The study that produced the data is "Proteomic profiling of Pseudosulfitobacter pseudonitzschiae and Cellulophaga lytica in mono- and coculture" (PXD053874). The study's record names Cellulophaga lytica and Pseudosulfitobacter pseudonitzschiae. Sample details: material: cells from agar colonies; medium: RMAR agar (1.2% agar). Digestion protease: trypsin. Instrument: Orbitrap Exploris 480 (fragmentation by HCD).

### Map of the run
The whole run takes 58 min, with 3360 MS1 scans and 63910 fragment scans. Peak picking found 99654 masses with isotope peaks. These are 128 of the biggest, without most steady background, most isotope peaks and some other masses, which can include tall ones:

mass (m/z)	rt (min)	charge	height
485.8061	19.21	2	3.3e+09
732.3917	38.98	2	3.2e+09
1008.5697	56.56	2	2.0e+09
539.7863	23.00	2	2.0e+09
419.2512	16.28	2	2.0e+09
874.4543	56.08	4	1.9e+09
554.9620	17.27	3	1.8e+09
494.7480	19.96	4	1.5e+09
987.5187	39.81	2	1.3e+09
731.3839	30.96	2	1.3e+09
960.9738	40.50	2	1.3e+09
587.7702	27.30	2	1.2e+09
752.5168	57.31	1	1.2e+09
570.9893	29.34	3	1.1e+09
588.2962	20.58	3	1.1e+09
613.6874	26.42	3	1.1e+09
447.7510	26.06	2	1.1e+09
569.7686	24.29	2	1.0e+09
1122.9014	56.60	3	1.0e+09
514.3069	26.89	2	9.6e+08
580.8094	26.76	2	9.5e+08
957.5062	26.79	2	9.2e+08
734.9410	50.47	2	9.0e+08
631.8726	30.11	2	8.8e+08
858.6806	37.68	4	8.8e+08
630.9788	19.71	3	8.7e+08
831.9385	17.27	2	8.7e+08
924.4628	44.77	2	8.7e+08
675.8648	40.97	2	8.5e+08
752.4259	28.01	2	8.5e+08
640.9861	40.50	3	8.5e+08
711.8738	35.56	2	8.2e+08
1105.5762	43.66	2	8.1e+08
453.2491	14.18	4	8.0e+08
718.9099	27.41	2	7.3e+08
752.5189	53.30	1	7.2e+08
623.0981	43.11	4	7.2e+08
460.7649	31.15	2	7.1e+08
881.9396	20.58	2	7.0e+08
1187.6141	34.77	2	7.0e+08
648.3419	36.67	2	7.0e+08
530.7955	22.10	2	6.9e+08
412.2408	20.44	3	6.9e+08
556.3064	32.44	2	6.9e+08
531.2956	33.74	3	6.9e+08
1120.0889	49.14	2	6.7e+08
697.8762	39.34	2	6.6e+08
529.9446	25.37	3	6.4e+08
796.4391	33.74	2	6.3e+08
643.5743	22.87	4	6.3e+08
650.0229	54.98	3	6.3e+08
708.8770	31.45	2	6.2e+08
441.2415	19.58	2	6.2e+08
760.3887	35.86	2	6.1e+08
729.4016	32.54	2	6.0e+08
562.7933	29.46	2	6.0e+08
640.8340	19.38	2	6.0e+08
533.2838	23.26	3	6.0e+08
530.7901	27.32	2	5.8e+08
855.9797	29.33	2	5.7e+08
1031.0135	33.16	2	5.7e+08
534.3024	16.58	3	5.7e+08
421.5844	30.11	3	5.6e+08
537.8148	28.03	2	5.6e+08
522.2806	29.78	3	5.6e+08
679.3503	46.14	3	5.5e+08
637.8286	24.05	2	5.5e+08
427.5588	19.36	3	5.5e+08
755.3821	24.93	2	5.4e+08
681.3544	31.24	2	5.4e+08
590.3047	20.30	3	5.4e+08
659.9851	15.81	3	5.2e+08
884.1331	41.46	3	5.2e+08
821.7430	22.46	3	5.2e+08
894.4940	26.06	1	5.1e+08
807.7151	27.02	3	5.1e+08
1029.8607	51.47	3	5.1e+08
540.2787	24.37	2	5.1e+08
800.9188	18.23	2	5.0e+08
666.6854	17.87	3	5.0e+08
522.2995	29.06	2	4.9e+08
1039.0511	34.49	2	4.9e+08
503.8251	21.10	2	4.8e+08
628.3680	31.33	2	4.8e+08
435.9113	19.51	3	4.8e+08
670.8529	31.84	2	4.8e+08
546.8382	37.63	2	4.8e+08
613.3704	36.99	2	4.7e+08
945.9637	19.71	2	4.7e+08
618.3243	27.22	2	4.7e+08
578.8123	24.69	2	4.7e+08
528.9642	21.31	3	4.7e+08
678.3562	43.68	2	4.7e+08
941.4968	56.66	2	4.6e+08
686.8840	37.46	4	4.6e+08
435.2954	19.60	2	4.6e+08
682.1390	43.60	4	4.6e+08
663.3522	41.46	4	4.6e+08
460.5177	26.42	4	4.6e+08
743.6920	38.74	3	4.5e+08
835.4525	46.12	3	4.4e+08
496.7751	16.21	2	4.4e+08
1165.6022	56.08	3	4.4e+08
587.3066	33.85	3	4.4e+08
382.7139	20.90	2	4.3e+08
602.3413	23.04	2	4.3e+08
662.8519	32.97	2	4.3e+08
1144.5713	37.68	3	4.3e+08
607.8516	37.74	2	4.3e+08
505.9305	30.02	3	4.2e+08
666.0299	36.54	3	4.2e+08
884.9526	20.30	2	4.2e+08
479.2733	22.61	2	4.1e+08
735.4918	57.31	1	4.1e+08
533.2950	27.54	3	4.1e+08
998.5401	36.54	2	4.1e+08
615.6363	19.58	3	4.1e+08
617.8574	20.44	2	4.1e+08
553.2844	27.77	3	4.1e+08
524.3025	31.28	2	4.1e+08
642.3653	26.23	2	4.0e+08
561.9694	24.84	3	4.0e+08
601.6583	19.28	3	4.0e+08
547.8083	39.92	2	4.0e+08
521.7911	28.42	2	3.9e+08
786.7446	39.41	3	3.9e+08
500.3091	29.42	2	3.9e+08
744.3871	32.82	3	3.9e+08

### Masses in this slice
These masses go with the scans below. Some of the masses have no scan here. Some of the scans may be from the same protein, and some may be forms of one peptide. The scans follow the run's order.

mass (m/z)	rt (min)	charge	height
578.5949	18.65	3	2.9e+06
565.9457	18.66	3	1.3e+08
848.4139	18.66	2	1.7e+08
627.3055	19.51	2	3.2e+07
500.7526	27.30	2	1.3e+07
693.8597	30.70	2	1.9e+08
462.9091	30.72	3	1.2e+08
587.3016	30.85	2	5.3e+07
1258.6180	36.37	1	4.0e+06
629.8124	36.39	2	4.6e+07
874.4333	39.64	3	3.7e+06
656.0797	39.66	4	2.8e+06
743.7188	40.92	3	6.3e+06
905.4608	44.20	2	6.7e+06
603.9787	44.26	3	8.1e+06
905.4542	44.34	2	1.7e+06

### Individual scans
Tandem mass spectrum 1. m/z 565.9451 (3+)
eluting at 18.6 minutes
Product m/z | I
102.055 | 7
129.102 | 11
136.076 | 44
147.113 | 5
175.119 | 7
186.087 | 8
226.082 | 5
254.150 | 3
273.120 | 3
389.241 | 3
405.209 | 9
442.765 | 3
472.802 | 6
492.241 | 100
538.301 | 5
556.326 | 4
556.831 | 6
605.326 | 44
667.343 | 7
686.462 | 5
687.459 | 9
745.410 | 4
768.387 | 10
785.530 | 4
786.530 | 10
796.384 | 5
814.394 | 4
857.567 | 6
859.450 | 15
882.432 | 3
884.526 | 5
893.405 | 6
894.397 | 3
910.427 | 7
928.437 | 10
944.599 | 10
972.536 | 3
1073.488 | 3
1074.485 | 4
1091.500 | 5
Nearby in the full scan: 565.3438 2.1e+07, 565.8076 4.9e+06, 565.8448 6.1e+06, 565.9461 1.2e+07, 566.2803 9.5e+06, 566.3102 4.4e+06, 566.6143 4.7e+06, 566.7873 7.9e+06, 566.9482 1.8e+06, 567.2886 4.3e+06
What each peak is:
  175.119 y1 +R
  405.209 y3 +TE
  492.241 y4 +S
  605.326 y5 +I
  768.387 y6 +Y
  882.432 y7 +N
  814.394 b7
  928.437 b8 +N
  1091.500 b9 +Y
  226.082 b2-H2O
  538.301 b5-H2O
  667.343 b6-H2O
  796.384 b7-H2O
  910.427 b8-H2O
  1073.488 b9-H2O
  102.055 a1
  186.087 internal NA
  136.076 Imm-Y
  1074.485 b9-H2O 13C
Proposed peptides: {"ENAKLEENYISTER": "high"}
From: TonB-dependent receptor plug (Celly_2491, F0RI27)
Probable co-eluting peptide: GTINQEVLEK/2 at m/z 565.81, with y1 147.113, y3 389.241, y6 745.410, y7 859.450, y8 972.536

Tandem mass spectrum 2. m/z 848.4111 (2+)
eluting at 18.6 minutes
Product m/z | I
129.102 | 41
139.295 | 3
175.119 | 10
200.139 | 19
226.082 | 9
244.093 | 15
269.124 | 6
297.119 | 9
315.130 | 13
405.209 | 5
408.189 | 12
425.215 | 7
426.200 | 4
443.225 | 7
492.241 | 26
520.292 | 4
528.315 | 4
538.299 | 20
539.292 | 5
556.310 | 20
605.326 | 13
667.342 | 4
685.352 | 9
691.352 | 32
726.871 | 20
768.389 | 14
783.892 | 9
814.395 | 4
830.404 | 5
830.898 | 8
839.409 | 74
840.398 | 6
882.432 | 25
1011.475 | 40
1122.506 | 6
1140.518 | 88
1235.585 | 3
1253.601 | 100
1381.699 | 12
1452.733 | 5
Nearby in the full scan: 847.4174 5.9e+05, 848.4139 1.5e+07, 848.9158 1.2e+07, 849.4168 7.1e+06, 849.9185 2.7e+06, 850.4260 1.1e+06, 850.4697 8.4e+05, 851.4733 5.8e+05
The same neutral mass as scan 1, in a different charge state and at about the same time. Shared peaks include that scan's b7, y1, y3, y4, y5, y6 and y7.
What each peak is:
  175.119 y1 +R
  405.209 y3 +TE
  492.241 y4 +S
  605.326 y5 +I
  768.389 y6 +Y
  882.432 y7 +N
  1011.475 y8 +E
  1140.518 y9 +E
  1253.601 y10 +L
  1381.699 y11 +K
  691.352 y11 2+
  1452.733 y12 +A
  726.871 y12 2+
  783.892 y13 2+ +N
  244.093 b2 +EN
  315.130 b3 +A
  443.225 b4 +K
  556.310 b5 +L
  685.352 b6 +E
  814.395 b7 +E
  1122.506 y9-H2O
  1235.585 y10-H2O
  226.082 b2-H2O
  297.119 b3-H2O
  425.215 b4-H2O
  426.200 b4-NH3
  538.299 b5-H2O
  667.342 b6-H2O
  528.315 a5
  839.409 parent-H2O 2+
  200.139 internal AK
Proposed peptides: {"ENAKLEENYISTER": "very high"}
From: TonB-dependent receptor plug (Celly_2491, F0RI27)

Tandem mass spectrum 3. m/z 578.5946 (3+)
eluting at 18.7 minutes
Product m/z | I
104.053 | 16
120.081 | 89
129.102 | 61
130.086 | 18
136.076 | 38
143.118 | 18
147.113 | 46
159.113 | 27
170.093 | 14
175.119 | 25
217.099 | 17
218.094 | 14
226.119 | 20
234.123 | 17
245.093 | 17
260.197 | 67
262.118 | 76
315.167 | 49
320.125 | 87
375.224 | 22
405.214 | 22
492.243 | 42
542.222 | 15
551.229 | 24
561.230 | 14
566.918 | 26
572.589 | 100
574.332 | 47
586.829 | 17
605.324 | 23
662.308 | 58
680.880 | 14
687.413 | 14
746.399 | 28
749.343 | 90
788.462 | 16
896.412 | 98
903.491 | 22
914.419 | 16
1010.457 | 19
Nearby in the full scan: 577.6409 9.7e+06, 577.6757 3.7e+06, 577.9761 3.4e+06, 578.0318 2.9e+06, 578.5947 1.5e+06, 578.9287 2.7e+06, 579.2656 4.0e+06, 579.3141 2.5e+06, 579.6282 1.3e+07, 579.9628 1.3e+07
What each peak is:
  175.119 y1 +R
  405.214 y3 +TE
  492.243 y4 +S
  605.324 y5 +I
  572.589 parent-H2O 3+
  136.076 Imm-Y
Proposed peptides: {"ENAKLEENYISTER plus a calcium ion in place of two protons (+37.947 Da), site not determined": "low"}
From: TonB-dependent receptor plug (Celly_2491, F0RI27), if the peptide is right

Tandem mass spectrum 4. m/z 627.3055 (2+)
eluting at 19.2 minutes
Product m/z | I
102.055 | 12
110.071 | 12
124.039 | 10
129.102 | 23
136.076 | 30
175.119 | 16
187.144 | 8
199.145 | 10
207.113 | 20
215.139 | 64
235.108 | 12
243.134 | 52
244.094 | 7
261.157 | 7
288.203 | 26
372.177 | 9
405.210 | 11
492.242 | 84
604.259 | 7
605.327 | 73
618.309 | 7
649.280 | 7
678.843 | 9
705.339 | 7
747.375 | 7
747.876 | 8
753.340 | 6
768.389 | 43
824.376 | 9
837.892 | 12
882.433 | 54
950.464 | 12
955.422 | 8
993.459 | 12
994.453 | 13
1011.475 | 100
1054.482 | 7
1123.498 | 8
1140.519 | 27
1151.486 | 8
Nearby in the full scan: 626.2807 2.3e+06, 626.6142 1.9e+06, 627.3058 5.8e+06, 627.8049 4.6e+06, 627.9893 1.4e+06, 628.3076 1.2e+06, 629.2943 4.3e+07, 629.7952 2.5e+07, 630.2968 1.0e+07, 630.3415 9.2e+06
Against scan 2, the neutral mass is about 442.21 Da lighter. The peaks in common include scan 2's y1, y3, y4, y5, y6, y7, y8 and y9. Moved by the same mass: scan 2's b6 to 243.134 (b2 here), b7 to 372.177 (b3 here).
What each peak is:
  175.119 y1 +R
  405.210 y3 +TE
  492.242 y4 +S
  605.327 y5 +I
  768.389 y6 +Y
  882.433 y7 +N
  1011.475 y8 +E
  1140.519 y9 +E
  243.134 b2 +LE
  372.177 b3 +E
  649.280 b5 +NY
  993.459 y8-H2O
  994.453 y8-NH3
  1123.498 y9-NH3
  215.139 a2
  244.094 internal EN
  102.055 Imm-E
  136.076 Imm-Y
Proposed peptides: {"LEENYISTER": "very high"}
From: TonB-dependent receptor plug (Celly_2491, F0RI27)

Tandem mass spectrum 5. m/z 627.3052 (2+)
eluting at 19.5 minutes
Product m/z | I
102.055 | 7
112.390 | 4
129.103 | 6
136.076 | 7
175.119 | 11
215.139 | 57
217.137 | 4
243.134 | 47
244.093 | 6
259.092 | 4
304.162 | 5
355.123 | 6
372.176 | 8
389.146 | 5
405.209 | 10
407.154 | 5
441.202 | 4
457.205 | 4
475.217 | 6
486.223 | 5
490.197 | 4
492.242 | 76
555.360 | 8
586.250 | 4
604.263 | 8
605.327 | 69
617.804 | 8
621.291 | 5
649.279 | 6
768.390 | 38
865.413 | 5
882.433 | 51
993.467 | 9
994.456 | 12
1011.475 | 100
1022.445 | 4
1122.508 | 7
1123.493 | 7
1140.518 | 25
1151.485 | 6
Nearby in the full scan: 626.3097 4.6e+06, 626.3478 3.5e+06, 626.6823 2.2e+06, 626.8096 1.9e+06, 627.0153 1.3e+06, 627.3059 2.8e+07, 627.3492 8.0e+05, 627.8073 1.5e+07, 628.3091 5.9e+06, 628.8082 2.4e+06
The same precursor as scan 4 and at about the same time. Recurring here: that scan's y1, y3, y4, y5, y6, y7, y8 and y9.
What each peak is:
  175.119 y1 +R
  304.162 y2 +E
  405.209 y3 +T
  492.242 y4 +S
  605.327 y5 +I
  768.390 y6 +Y
  882.433 y7 +N
  1011.475 y8 +E
  1140.518 y9 +E
  243.134 b2 +LE
  372.176 b3 +E
  486.223 b4 +N
  649.279 b5 +Y
  475.217 y4-NH3
  865.413 y7-NH3
  993.467 y8-H2O
  994.456 y8-NH3
  1122.508 y9-H2O
  1123.493 y9-NH3
  215.139 a2
  621.291 a5
  244.093 internal EN
  259.092 internal EE
  389.146 internal ENY-H2O
  407.154 internal ENY
  102.055 Imm-E
  136.076 Imm-Y
Proposed peptides: {"LEENYISTER": "very high"}
From: TonB-dependent receptor plug (Celly_2491, F0RI27)

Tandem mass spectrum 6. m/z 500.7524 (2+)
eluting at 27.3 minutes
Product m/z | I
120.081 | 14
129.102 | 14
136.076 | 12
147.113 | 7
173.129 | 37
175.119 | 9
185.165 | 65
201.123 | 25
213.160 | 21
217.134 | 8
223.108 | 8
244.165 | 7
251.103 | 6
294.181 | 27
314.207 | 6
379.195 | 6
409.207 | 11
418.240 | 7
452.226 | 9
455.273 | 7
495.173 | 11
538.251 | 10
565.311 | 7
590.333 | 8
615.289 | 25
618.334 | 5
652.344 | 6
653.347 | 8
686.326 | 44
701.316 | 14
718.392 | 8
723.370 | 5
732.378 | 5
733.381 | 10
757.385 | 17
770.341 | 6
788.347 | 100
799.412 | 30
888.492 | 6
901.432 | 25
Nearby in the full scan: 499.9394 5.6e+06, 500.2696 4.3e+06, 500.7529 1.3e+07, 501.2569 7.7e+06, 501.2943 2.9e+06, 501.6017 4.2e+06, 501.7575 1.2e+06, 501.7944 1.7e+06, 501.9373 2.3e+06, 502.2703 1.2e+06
What each peak is:
  147.113 y1 +K
  294.181 y2 +F
  409.207 y3 +D
  538.251 y4 +E
  701.316 y5 +Y
  788.347 y6 +S
  901.432 y7 +L
  213.160 b2 +VL
  129.102 y1-H2O
  770.341 y6-H2O
  185.165 a2
  173.129 internal LS-CO
  201.123 internal LS
  223.108 internal SY-CO
  251.103 internal SY
  495.173 internal SYED
  120.081 Imm-F
  136.076 Imm-Y
Proposed peptides: {"VLSYEDFK": "very high"}
From: TonB-dependent receptor plug (Celly_2491, F0RI27)

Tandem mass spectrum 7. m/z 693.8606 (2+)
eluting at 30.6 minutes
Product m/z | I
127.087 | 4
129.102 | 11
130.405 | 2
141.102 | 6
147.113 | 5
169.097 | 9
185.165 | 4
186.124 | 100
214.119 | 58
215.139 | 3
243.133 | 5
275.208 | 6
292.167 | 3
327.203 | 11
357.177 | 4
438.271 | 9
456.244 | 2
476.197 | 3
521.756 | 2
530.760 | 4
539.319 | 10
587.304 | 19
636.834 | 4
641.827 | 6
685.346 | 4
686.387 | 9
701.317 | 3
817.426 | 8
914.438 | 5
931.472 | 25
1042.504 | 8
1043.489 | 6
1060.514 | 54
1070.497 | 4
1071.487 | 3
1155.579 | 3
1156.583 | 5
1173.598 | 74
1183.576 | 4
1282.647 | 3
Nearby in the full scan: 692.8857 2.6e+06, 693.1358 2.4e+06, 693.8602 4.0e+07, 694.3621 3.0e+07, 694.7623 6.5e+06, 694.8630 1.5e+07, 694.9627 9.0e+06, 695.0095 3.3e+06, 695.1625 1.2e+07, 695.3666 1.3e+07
What each peak is:
  147.113 y1 +K
  275.208 y2 +K
  438.271 y3 +Y
  539.319 y4 +T
  686.387 y5 +F
  817.426 y6 +M
  931.472 y7 +N
  1060.514 y8 +E
  530.760 y8 2+
  1173.598 y9 +I
  587.304 y9 2+
  636.834 y10 2+ +V
  214.119 b2 +NV
  327.203 b3 +I
  456.244 b4 +E
  129.102 y1-H2O
  914.438 y7-NH3
  1042.504 y8-H2O
  1043.489 y8-NH3
  521.756 y8-H2O 2+
  1155.579 y9-H2O
  186.124 a2
  685.346 parent-NH3 2+
  215.139 internal IE-CO
  243.133 internal IE
  292.167 internal YK
  357.177 internal IEN
Proposed peptides: {"NVIENMFTYKK": "very high"}
From: TonB-dependent receptor plug (Celly_2491, F0RI27)

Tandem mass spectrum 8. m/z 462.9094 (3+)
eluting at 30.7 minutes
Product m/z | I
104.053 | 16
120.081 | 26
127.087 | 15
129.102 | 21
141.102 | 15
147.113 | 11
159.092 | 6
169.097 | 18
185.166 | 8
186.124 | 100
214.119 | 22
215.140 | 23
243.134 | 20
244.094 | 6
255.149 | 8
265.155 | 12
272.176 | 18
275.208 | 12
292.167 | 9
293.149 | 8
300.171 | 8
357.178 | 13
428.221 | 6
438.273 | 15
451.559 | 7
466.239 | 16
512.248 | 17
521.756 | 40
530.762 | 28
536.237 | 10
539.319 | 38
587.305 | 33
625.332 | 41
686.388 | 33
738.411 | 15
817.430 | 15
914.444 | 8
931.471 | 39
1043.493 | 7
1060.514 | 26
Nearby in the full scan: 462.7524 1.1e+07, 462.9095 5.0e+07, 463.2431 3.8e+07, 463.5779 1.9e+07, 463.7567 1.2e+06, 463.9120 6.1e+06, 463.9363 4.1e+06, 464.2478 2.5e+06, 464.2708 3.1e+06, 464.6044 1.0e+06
The same neutral mass as scan 7, at another charge and at about the same time. Shared peaks include scan 7's y3, y4, y5, y6, y7, y8, y8 2+ and y9 2+.
What each peak is:
  147.113 y1 +K
  275.208 y2 +K
  438.273 y3 +Y
  539.319 y4 +T
  686.388 y5 +F
  817.430 y6 +M
  931.471 y7 +N
  466.239 y7 2+
  1060.514 y8 +E
  530.762 y8 2+
  587.305 y9 2+ +I
  214.119 b2 +NV
  129.102 y1-H2O
  914.444 y7-NH3
  1043.493 y8-NH3
  521.756 y8-H2O 2+
  186.124 a2
  215.140 internal IE-CO
  243.134 internal IE
  244.094 internal EN
  292.167 internal YK
  357.178 internal IEN
  104.053 Imm-M
  120.081 Imm-F
Proposed peptides: {"NVIENMFTYKK": "very high"}
From: TonB-dependent receptor plug (Celly_2491, F0RI27)

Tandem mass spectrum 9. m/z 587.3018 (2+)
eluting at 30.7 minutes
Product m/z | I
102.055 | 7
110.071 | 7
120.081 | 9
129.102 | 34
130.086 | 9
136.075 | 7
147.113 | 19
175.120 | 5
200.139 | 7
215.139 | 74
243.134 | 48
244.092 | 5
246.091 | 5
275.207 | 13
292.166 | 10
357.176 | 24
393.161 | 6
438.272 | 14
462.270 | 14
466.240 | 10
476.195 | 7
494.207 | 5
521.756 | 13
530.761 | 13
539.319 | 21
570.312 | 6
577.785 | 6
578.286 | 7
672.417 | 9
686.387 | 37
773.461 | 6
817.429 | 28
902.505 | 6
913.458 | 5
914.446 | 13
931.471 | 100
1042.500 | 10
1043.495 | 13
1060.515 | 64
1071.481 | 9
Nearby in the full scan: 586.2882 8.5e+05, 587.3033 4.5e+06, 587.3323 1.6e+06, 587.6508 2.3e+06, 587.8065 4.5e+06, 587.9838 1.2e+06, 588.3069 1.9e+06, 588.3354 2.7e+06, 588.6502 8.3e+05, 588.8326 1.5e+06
Compared with scan 8, the neutral mass is about 213.12 Da lighter. The peaks in common include that scan's y3, y4, y5, y6, y7, y7 2+, y8 and y8 2+.
What each peak is:
  147.113 y1 +K
  275.207 y2 +K
  438.272 y3 +Y
  539.319 y4 +T
  686.387 y5 +F
  817.429 y6 +M
  931.471 y7 +N
  466.240 y7 2+
  1060.515 y8 +E
  530.761 y8 2+
  243.134 b2 +IE
  357.176 b3 +N
  129.102 y1-H2O
  130.086 y1-NH3
  913.458 y7-H2O
  914.446 y7-NH3
  1042.500 y8-H2O
  1043.495 y8-NH3
  521.756 y8-H2O 2+
  215.139 a2
  244.092 internal EN
  246.091 internal NM
  292.166 internal YK
  393.161 internal NMF
  494.207 internal NMFT
  102.055 Imm-E
  120.081 Imm-F
  136.075 Imm-Y
Proposed peptides: {"IENMFTYKK": "very high"}
From: TonB-dependent receptor plug (Celly_2491, F0RI27)

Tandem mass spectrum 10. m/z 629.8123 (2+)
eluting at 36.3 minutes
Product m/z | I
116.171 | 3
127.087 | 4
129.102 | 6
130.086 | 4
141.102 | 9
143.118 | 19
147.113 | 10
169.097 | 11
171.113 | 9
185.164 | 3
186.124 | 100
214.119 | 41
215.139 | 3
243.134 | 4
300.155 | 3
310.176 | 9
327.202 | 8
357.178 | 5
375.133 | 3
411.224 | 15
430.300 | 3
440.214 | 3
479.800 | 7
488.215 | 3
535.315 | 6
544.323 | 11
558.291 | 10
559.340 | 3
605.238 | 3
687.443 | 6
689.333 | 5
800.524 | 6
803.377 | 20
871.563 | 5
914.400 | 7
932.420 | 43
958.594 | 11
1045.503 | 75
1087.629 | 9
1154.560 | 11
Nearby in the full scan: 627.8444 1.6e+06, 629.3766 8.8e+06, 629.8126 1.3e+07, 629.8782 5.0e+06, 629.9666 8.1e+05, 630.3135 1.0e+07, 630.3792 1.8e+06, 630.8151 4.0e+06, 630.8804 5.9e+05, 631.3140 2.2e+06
Relative to scan 8, this peptide measures about 128.10 Da lighter. The peaks in common include that scan's b2 and y1. Shifted by that mass: scan 8's y3 to 310.176 (y2 here), y4 to 411.224 (y3 here), y5 to 558.291 (y4 here), y6 to 689.333 (y5 here), y7 to 803.377 (y6 here).
What each peak is:
  147.113 y1 +K
  310.176 y2 +Y
  411.224 y3 +T
  558.291 y4 +F
  689.333 y5 +M
  803.377 y6 +N
  932.420 y7 +E
  1045.503 y8 +I
  214.119 b2 +NV
  327.202 b3 +I
  129.102 y1-H2O
  130.086 y1-NH3
  914.400 y7-H2O
  186.124 a2
  215.139 internal IE-CO
  243.134 internal IE
  357.178 internal IEN
  375.133 internal ENM
  488.215 internal IENM
Proposed peptides: {"NVIENMFTYK": "very high"}
From: TonB-dependent receptor plug (Celly_2491, F0RI27)

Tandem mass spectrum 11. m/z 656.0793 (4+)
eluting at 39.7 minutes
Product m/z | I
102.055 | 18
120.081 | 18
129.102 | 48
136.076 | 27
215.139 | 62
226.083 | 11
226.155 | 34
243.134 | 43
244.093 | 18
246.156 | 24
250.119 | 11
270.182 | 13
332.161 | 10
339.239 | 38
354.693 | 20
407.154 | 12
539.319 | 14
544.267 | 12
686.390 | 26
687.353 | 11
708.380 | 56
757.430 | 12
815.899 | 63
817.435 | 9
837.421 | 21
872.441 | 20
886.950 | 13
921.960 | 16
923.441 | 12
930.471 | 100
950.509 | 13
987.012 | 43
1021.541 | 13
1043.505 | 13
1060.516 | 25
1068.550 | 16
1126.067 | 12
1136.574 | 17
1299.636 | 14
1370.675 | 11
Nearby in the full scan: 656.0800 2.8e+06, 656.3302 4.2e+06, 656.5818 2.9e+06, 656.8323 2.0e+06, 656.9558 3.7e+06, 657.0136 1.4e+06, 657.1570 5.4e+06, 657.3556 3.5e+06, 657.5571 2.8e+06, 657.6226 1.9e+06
Relative to scan 7, the neutral mass is about 1234.58 Da heavier. The peaks in common include that scan's y4, y5, y6 and y8.
What each peak is:
  539.319 y4
  686.390 y5 +F
  817.435 y6 +M
  1060.516 y8 +EN
  886.950 y14 2+
  930.471 y15 2+ +S
  987.012 y16 2+ +I
  1068.550 y17 2+ +Y
  243.134 b2 +LE
  129.102 y1-H2O
  921.960 y15-NH3 2+
  215.139 a2
  226.083 internal EN-H2O
  244.093 internal EN
  407.154 internal ENY
  102.055 Imm-E
  120.081 Imm-F
  136.076 Imm-Y
Proposed peptides: {"LEENYISTERNVIENMFTYKK": "high"}
From: TonB-dependent receptor plug (Celly_2491, F0RI27)

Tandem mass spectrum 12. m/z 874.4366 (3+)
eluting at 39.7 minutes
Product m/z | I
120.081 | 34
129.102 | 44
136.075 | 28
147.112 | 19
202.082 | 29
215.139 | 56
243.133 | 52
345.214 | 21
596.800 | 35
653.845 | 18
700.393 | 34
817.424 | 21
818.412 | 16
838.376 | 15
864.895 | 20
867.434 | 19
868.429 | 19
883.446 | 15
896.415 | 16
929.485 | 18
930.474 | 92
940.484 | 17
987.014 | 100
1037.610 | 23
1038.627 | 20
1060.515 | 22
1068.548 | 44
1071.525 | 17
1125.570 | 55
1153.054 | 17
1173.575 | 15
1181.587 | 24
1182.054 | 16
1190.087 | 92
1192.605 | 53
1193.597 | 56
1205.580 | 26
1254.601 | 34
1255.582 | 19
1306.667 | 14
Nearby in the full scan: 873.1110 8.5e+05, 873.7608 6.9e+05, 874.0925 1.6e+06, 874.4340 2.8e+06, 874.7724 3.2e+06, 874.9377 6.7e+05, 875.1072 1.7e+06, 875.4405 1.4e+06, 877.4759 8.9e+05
The same neutral mass as scan 11, at another charge and at about the same time. Recurring here: that scan's b2, y6, y8, y15 2+, y16 2+ and y17 2+.
What each peak is:
  147.112 y1 +K
  817.424 y6
  1060.515 y8 +EN
  1173.575 y9 +I
  930.474 y15 2+
  987.014 y16 2+ +I
  1068.548 y17 2+ +Y
  1125.570 y18 2+ +N
  1190.087 y19 2+ +E
  1254.601 y20 2+ +E
  243.133 b2 +LE
  129.102 y1-H2O
  1181.587 y19-NH3 2+
  215.139 a2
  868.429 parent-H2O 3+
  120.081 Imm-F
  136.075 Imm-Y
Proposed peptides: {"LEENYISTERNVIENMFTYKK": "very high"}
From: TonB-dependent receptor plug (Celly_2491, F0RI27)

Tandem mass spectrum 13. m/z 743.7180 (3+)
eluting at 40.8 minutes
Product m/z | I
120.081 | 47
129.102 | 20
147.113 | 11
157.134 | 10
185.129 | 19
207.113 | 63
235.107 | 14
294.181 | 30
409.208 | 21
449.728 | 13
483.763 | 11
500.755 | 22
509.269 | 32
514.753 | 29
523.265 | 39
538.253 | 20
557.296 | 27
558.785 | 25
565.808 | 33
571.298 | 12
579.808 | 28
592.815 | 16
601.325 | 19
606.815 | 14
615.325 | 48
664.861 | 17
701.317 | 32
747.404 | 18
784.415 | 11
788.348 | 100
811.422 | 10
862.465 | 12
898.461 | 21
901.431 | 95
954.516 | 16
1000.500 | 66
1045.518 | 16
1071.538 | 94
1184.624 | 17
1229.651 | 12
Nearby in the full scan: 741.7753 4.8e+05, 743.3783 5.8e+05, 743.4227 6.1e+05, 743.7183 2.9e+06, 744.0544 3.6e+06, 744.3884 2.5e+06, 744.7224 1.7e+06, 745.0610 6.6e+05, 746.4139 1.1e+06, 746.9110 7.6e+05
Relative to scan 6, the neutral mass is about 1228.64 Da heavier. The peaks in common include that scan's y1, y2, y3, y4, y5, y6 and y7.
What each peak is:
  147.113 y1 +K
  294.181 y2 +F
  409.208 y3 +D
  538.253 y4 +E
  701.317 y5 +Y
  788.348 y6 +S
  901.431 y7 +L
  1000.500 y8 +V
  500.755 y8 2+
  1071.538 y9 +A
  1184.624 y10 +L
  592.815 y10 2+
  235.107 b2 +SF
  784.415 b7
  898.461 b8 +N
  449.728 b8 2+
  1045.518 b9 +F
  523.265 b9 2+
  579.808 b10 2+ +L
  1229.651 b11 +A
  615.325 b11 2+
  664.861 b12 2+ +V
  129.102 y1-H2O
  514.753 b9-NH3 2+
  571.298 b10-NH3 2+
  606.815 b11-NH3 2+
  207.113 a2
  157.134 internal LA-CO
  185.129 internal LA
  120.081 Imm-F
Proposed peptides: {"SFGKHNLNFLAVLSYEDFK": "very high"}
From: TonB-dependent receptor plug (Celly_2491, F0RI27)

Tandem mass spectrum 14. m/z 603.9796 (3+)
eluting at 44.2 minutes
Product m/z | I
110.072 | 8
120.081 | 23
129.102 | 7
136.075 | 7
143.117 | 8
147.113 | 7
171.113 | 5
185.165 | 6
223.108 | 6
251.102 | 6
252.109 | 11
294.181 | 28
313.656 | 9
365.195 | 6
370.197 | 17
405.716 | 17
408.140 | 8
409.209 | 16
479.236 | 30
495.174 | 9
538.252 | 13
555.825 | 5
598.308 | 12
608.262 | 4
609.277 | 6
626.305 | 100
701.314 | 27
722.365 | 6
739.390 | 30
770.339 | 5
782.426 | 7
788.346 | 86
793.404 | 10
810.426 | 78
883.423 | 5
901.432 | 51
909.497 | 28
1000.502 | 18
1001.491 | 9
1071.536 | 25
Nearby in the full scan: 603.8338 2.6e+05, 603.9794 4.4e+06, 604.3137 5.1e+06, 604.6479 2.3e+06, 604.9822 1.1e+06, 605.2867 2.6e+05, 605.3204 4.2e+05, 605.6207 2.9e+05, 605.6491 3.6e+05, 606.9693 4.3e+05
Compared with scan 13, this peptide measures about 419.22 Da lighter. Shared peaks include scan 13's y2, y3, y4, y5, y6, y7, y8 and y9. Moved by the same mass, divided by the ion's charge: that scan's b7 to 365.195 (b3 here), b8 to 479.236 (b4 here), b9 to 626.305 (b5 here), b9 2+ to 313.656 (b5 2+ here), b10 2+ to 370.197 (b6 2+ here).
What each peak is:
  147.113 y1 +K
  294.181 y2 +F
  409.209 y3 +D
  538.252 y4 +E
  701.314 y5 +Y
  788.346 y6 +S
  901.432 y7 +L
  1000.502 y8 +V
  1071.536 y9 +A
  252.109 b2 +HN
  365.195 b3 +L
  479.236 b4 +N
  626.305 b5 +F
  313.656 b5 2+
  739.390 b6 +L
  370.197 b6 2+
  810.426 b7 +A
  405.716 b7 2+
  909.497 b8 +V
  129.102 y1-H2O
  770.339 y6-H2O
  883.423 y7-H2O
  609.277 b5-NH3
  722.365 b6-NH3
  793.404 b7-NH3
  782.426 a7
  598.308 parent-NH3 3+
  143.117 internal AV-CO
  171.113 internal AV
  223.108 internal SY-CO
  251.102 internal SY
  408.140 internal YED
  495.174 internal SYED
  110.072 Imm-H
  120.081 Imm-F
  136.075 Imm-Y
Proposed peptides: {"HNLNFLAVLSYEDFK": "very high"}
From: TonB-dependent receptor plug (Celly_2491, F0RI27)

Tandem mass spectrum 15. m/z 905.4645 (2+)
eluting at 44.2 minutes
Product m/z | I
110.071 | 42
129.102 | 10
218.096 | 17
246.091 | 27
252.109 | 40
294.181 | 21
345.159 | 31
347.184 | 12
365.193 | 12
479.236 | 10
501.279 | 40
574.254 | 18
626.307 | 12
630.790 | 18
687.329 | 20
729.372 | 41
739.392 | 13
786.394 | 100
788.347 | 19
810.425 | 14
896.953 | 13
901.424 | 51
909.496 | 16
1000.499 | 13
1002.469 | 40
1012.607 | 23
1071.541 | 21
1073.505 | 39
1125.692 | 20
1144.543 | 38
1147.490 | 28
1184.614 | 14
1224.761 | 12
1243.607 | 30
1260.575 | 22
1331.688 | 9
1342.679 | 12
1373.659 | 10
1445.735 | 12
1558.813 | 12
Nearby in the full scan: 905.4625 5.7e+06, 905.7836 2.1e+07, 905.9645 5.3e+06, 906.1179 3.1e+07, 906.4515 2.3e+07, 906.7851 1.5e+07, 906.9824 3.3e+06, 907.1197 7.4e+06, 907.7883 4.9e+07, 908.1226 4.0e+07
Same neutral mass as scan 14, in a different charge state and at about the same time. The peaks in common include scan 14's b6, b7, b8, y2, y6, y7, y8 and y9.
What each peak is:
  294.181 y2 +FK
  788.347 y6
  901.424 y7 +L
  1000.499 y8 +V
  1071.541 y9 +A
  1184.614 y10 +L
  1331.688 y11 +F
  1445.735 y12 +N
  1558.813 y13 +L
  252.109 b2 +HN
  365.193 b3 +L
  479.236 b4 +N
  626.307 b5 +F
  739.392 b6 +L
  810.425 b7 +A
  909.496 b8 +V
  129.102 y1-H2O
  347.184 b3-H2O
  896.953 parent-NH3 2+
  110.071 Imm-H
Proposed peptides: {"HNLNFLAVLSYEDFK": "very high"}
From: TonB-dependent receptor plug (Celly_2491, F0RI27)
Probable co-eluting peptide: NMVTGAAQMDGAILVVAATDGPMPQTR/3 at m/z 905.78, with b2 246.091, b3 345.159, y4 501.279, y6 729.372, y7 786.394, y9 1002.469, y10 1073.505, y11 1144.543, b12 1147.490, y12 1243.607, b13 1260.575, y13 1342.679, b14 1373.659

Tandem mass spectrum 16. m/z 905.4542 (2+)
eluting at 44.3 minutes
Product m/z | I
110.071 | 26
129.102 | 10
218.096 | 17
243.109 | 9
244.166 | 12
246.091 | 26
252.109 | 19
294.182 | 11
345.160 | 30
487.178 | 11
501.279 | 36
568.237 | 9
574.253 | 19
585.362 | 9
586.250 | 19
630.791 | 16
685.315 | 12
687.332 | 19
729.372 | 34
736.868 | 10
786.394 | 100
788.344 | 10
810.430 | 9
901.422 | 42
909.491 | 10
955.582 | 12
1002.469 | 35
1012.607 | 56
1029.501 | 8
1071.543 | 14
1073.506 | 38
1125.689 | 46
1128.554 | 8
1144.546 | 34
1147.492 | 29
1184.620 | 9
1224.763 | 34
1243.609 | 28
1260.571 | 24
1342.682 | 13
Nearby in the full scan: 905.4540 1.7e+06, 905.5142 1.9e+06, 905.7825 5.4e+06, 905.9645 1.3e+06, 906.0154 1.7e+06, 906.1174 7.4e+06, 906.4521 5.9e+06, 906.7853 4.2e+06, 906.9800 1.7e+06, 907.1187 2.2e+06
Same precursor as scan 15 and at about the same time. Recurring here: scan 15's b2, b7, b8, y2, y6, y7, y9 and y10.
What each peak is:
  294.182 y2 +FK
  788.344 y6
  901.422 y7 +L
  1071.543 y9 +AV
  1184.620 y10 +L
  252.109 b2 +HN
  810.430 b7
  909.491 b8 +V
  129.102 y1-H2O
  110.071 Imm-H
Proposed peptides: {"HNLNFLAVLSYEDFK": "high"}
From: TonB-dependent receptor plug (Celly_2491, F0RI27)

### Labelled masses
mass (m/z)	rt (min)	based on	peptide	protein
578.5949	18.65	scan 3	ENAKLEENYISTER with a calcium ion in place of two protons (+37.947 Da) (unlocalised) (only a guess)	TonB-dependent receptor plug (F0RI27), if the peptide is right
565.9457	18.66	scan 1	ENAKLEENYISTER	TonB-dependent receptor plug (F0RI27)
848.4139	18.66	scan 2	ENAKLEENYISTER	TonB-dependent receptor plug (F0RI27)
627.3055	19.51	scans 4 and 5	LEENYISTER	TonB-dependent receptor plug (F0RI27)
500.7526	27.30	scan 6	VLSYEDFK	TonB-dependent receptor plug (F0RI27)
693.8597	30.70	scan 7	NVIENMFTYKK	TonB-dependent receptor plug (F0RI27)
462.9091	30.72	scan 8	NVIENMFTYKK	TonB-dependent receptor plug (F0RI27)
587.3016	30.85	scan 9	IENMFTYKK	TonB-dependent receptor plug (F0RI27)
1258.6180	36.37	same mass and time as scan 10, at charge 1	NVIENMFTYK	TonB-dependent receptor plug (F0RI27)
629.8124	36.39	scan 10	NVIENMFTYK	TonB-dependent receptor plug (F0RI27)
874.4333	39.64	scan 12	LEENYISTERNVIENMFTYKK	TonB-dependent receptor plug (F0RI27)
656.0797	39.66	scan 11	LEENYISTERNVIENMFTYKK	TonB-dependent receptor plug (F0RI27)
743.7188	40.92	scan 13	SFGKHNLNFLAVLSYEDFK	TonB-dependent receptor plug (F0RI27)
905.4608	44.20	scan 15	HNLNFLAVLSYEDFK	TonB-dependent receptor plug (F0RI27)
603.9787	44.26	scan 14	HNLNFLAVLSYEDFK	TonB-dependent receptor plug (F0RI27)
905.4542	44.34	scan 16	HNLNFLAVLSYEDFK	TonB-dependent receptor plug (F0RI27)

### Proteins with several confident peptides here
- Scans 1, 2, 4, 5, 6, 7, 8, 9, 10, 11, 12, 13, 14, 15 and 16: 9 peptides of TonB-dependent receptor plug (Celly_2491, F0RI27). These scans cover residues 482-525 of its 1027 residues. Scan 3 may belong here too.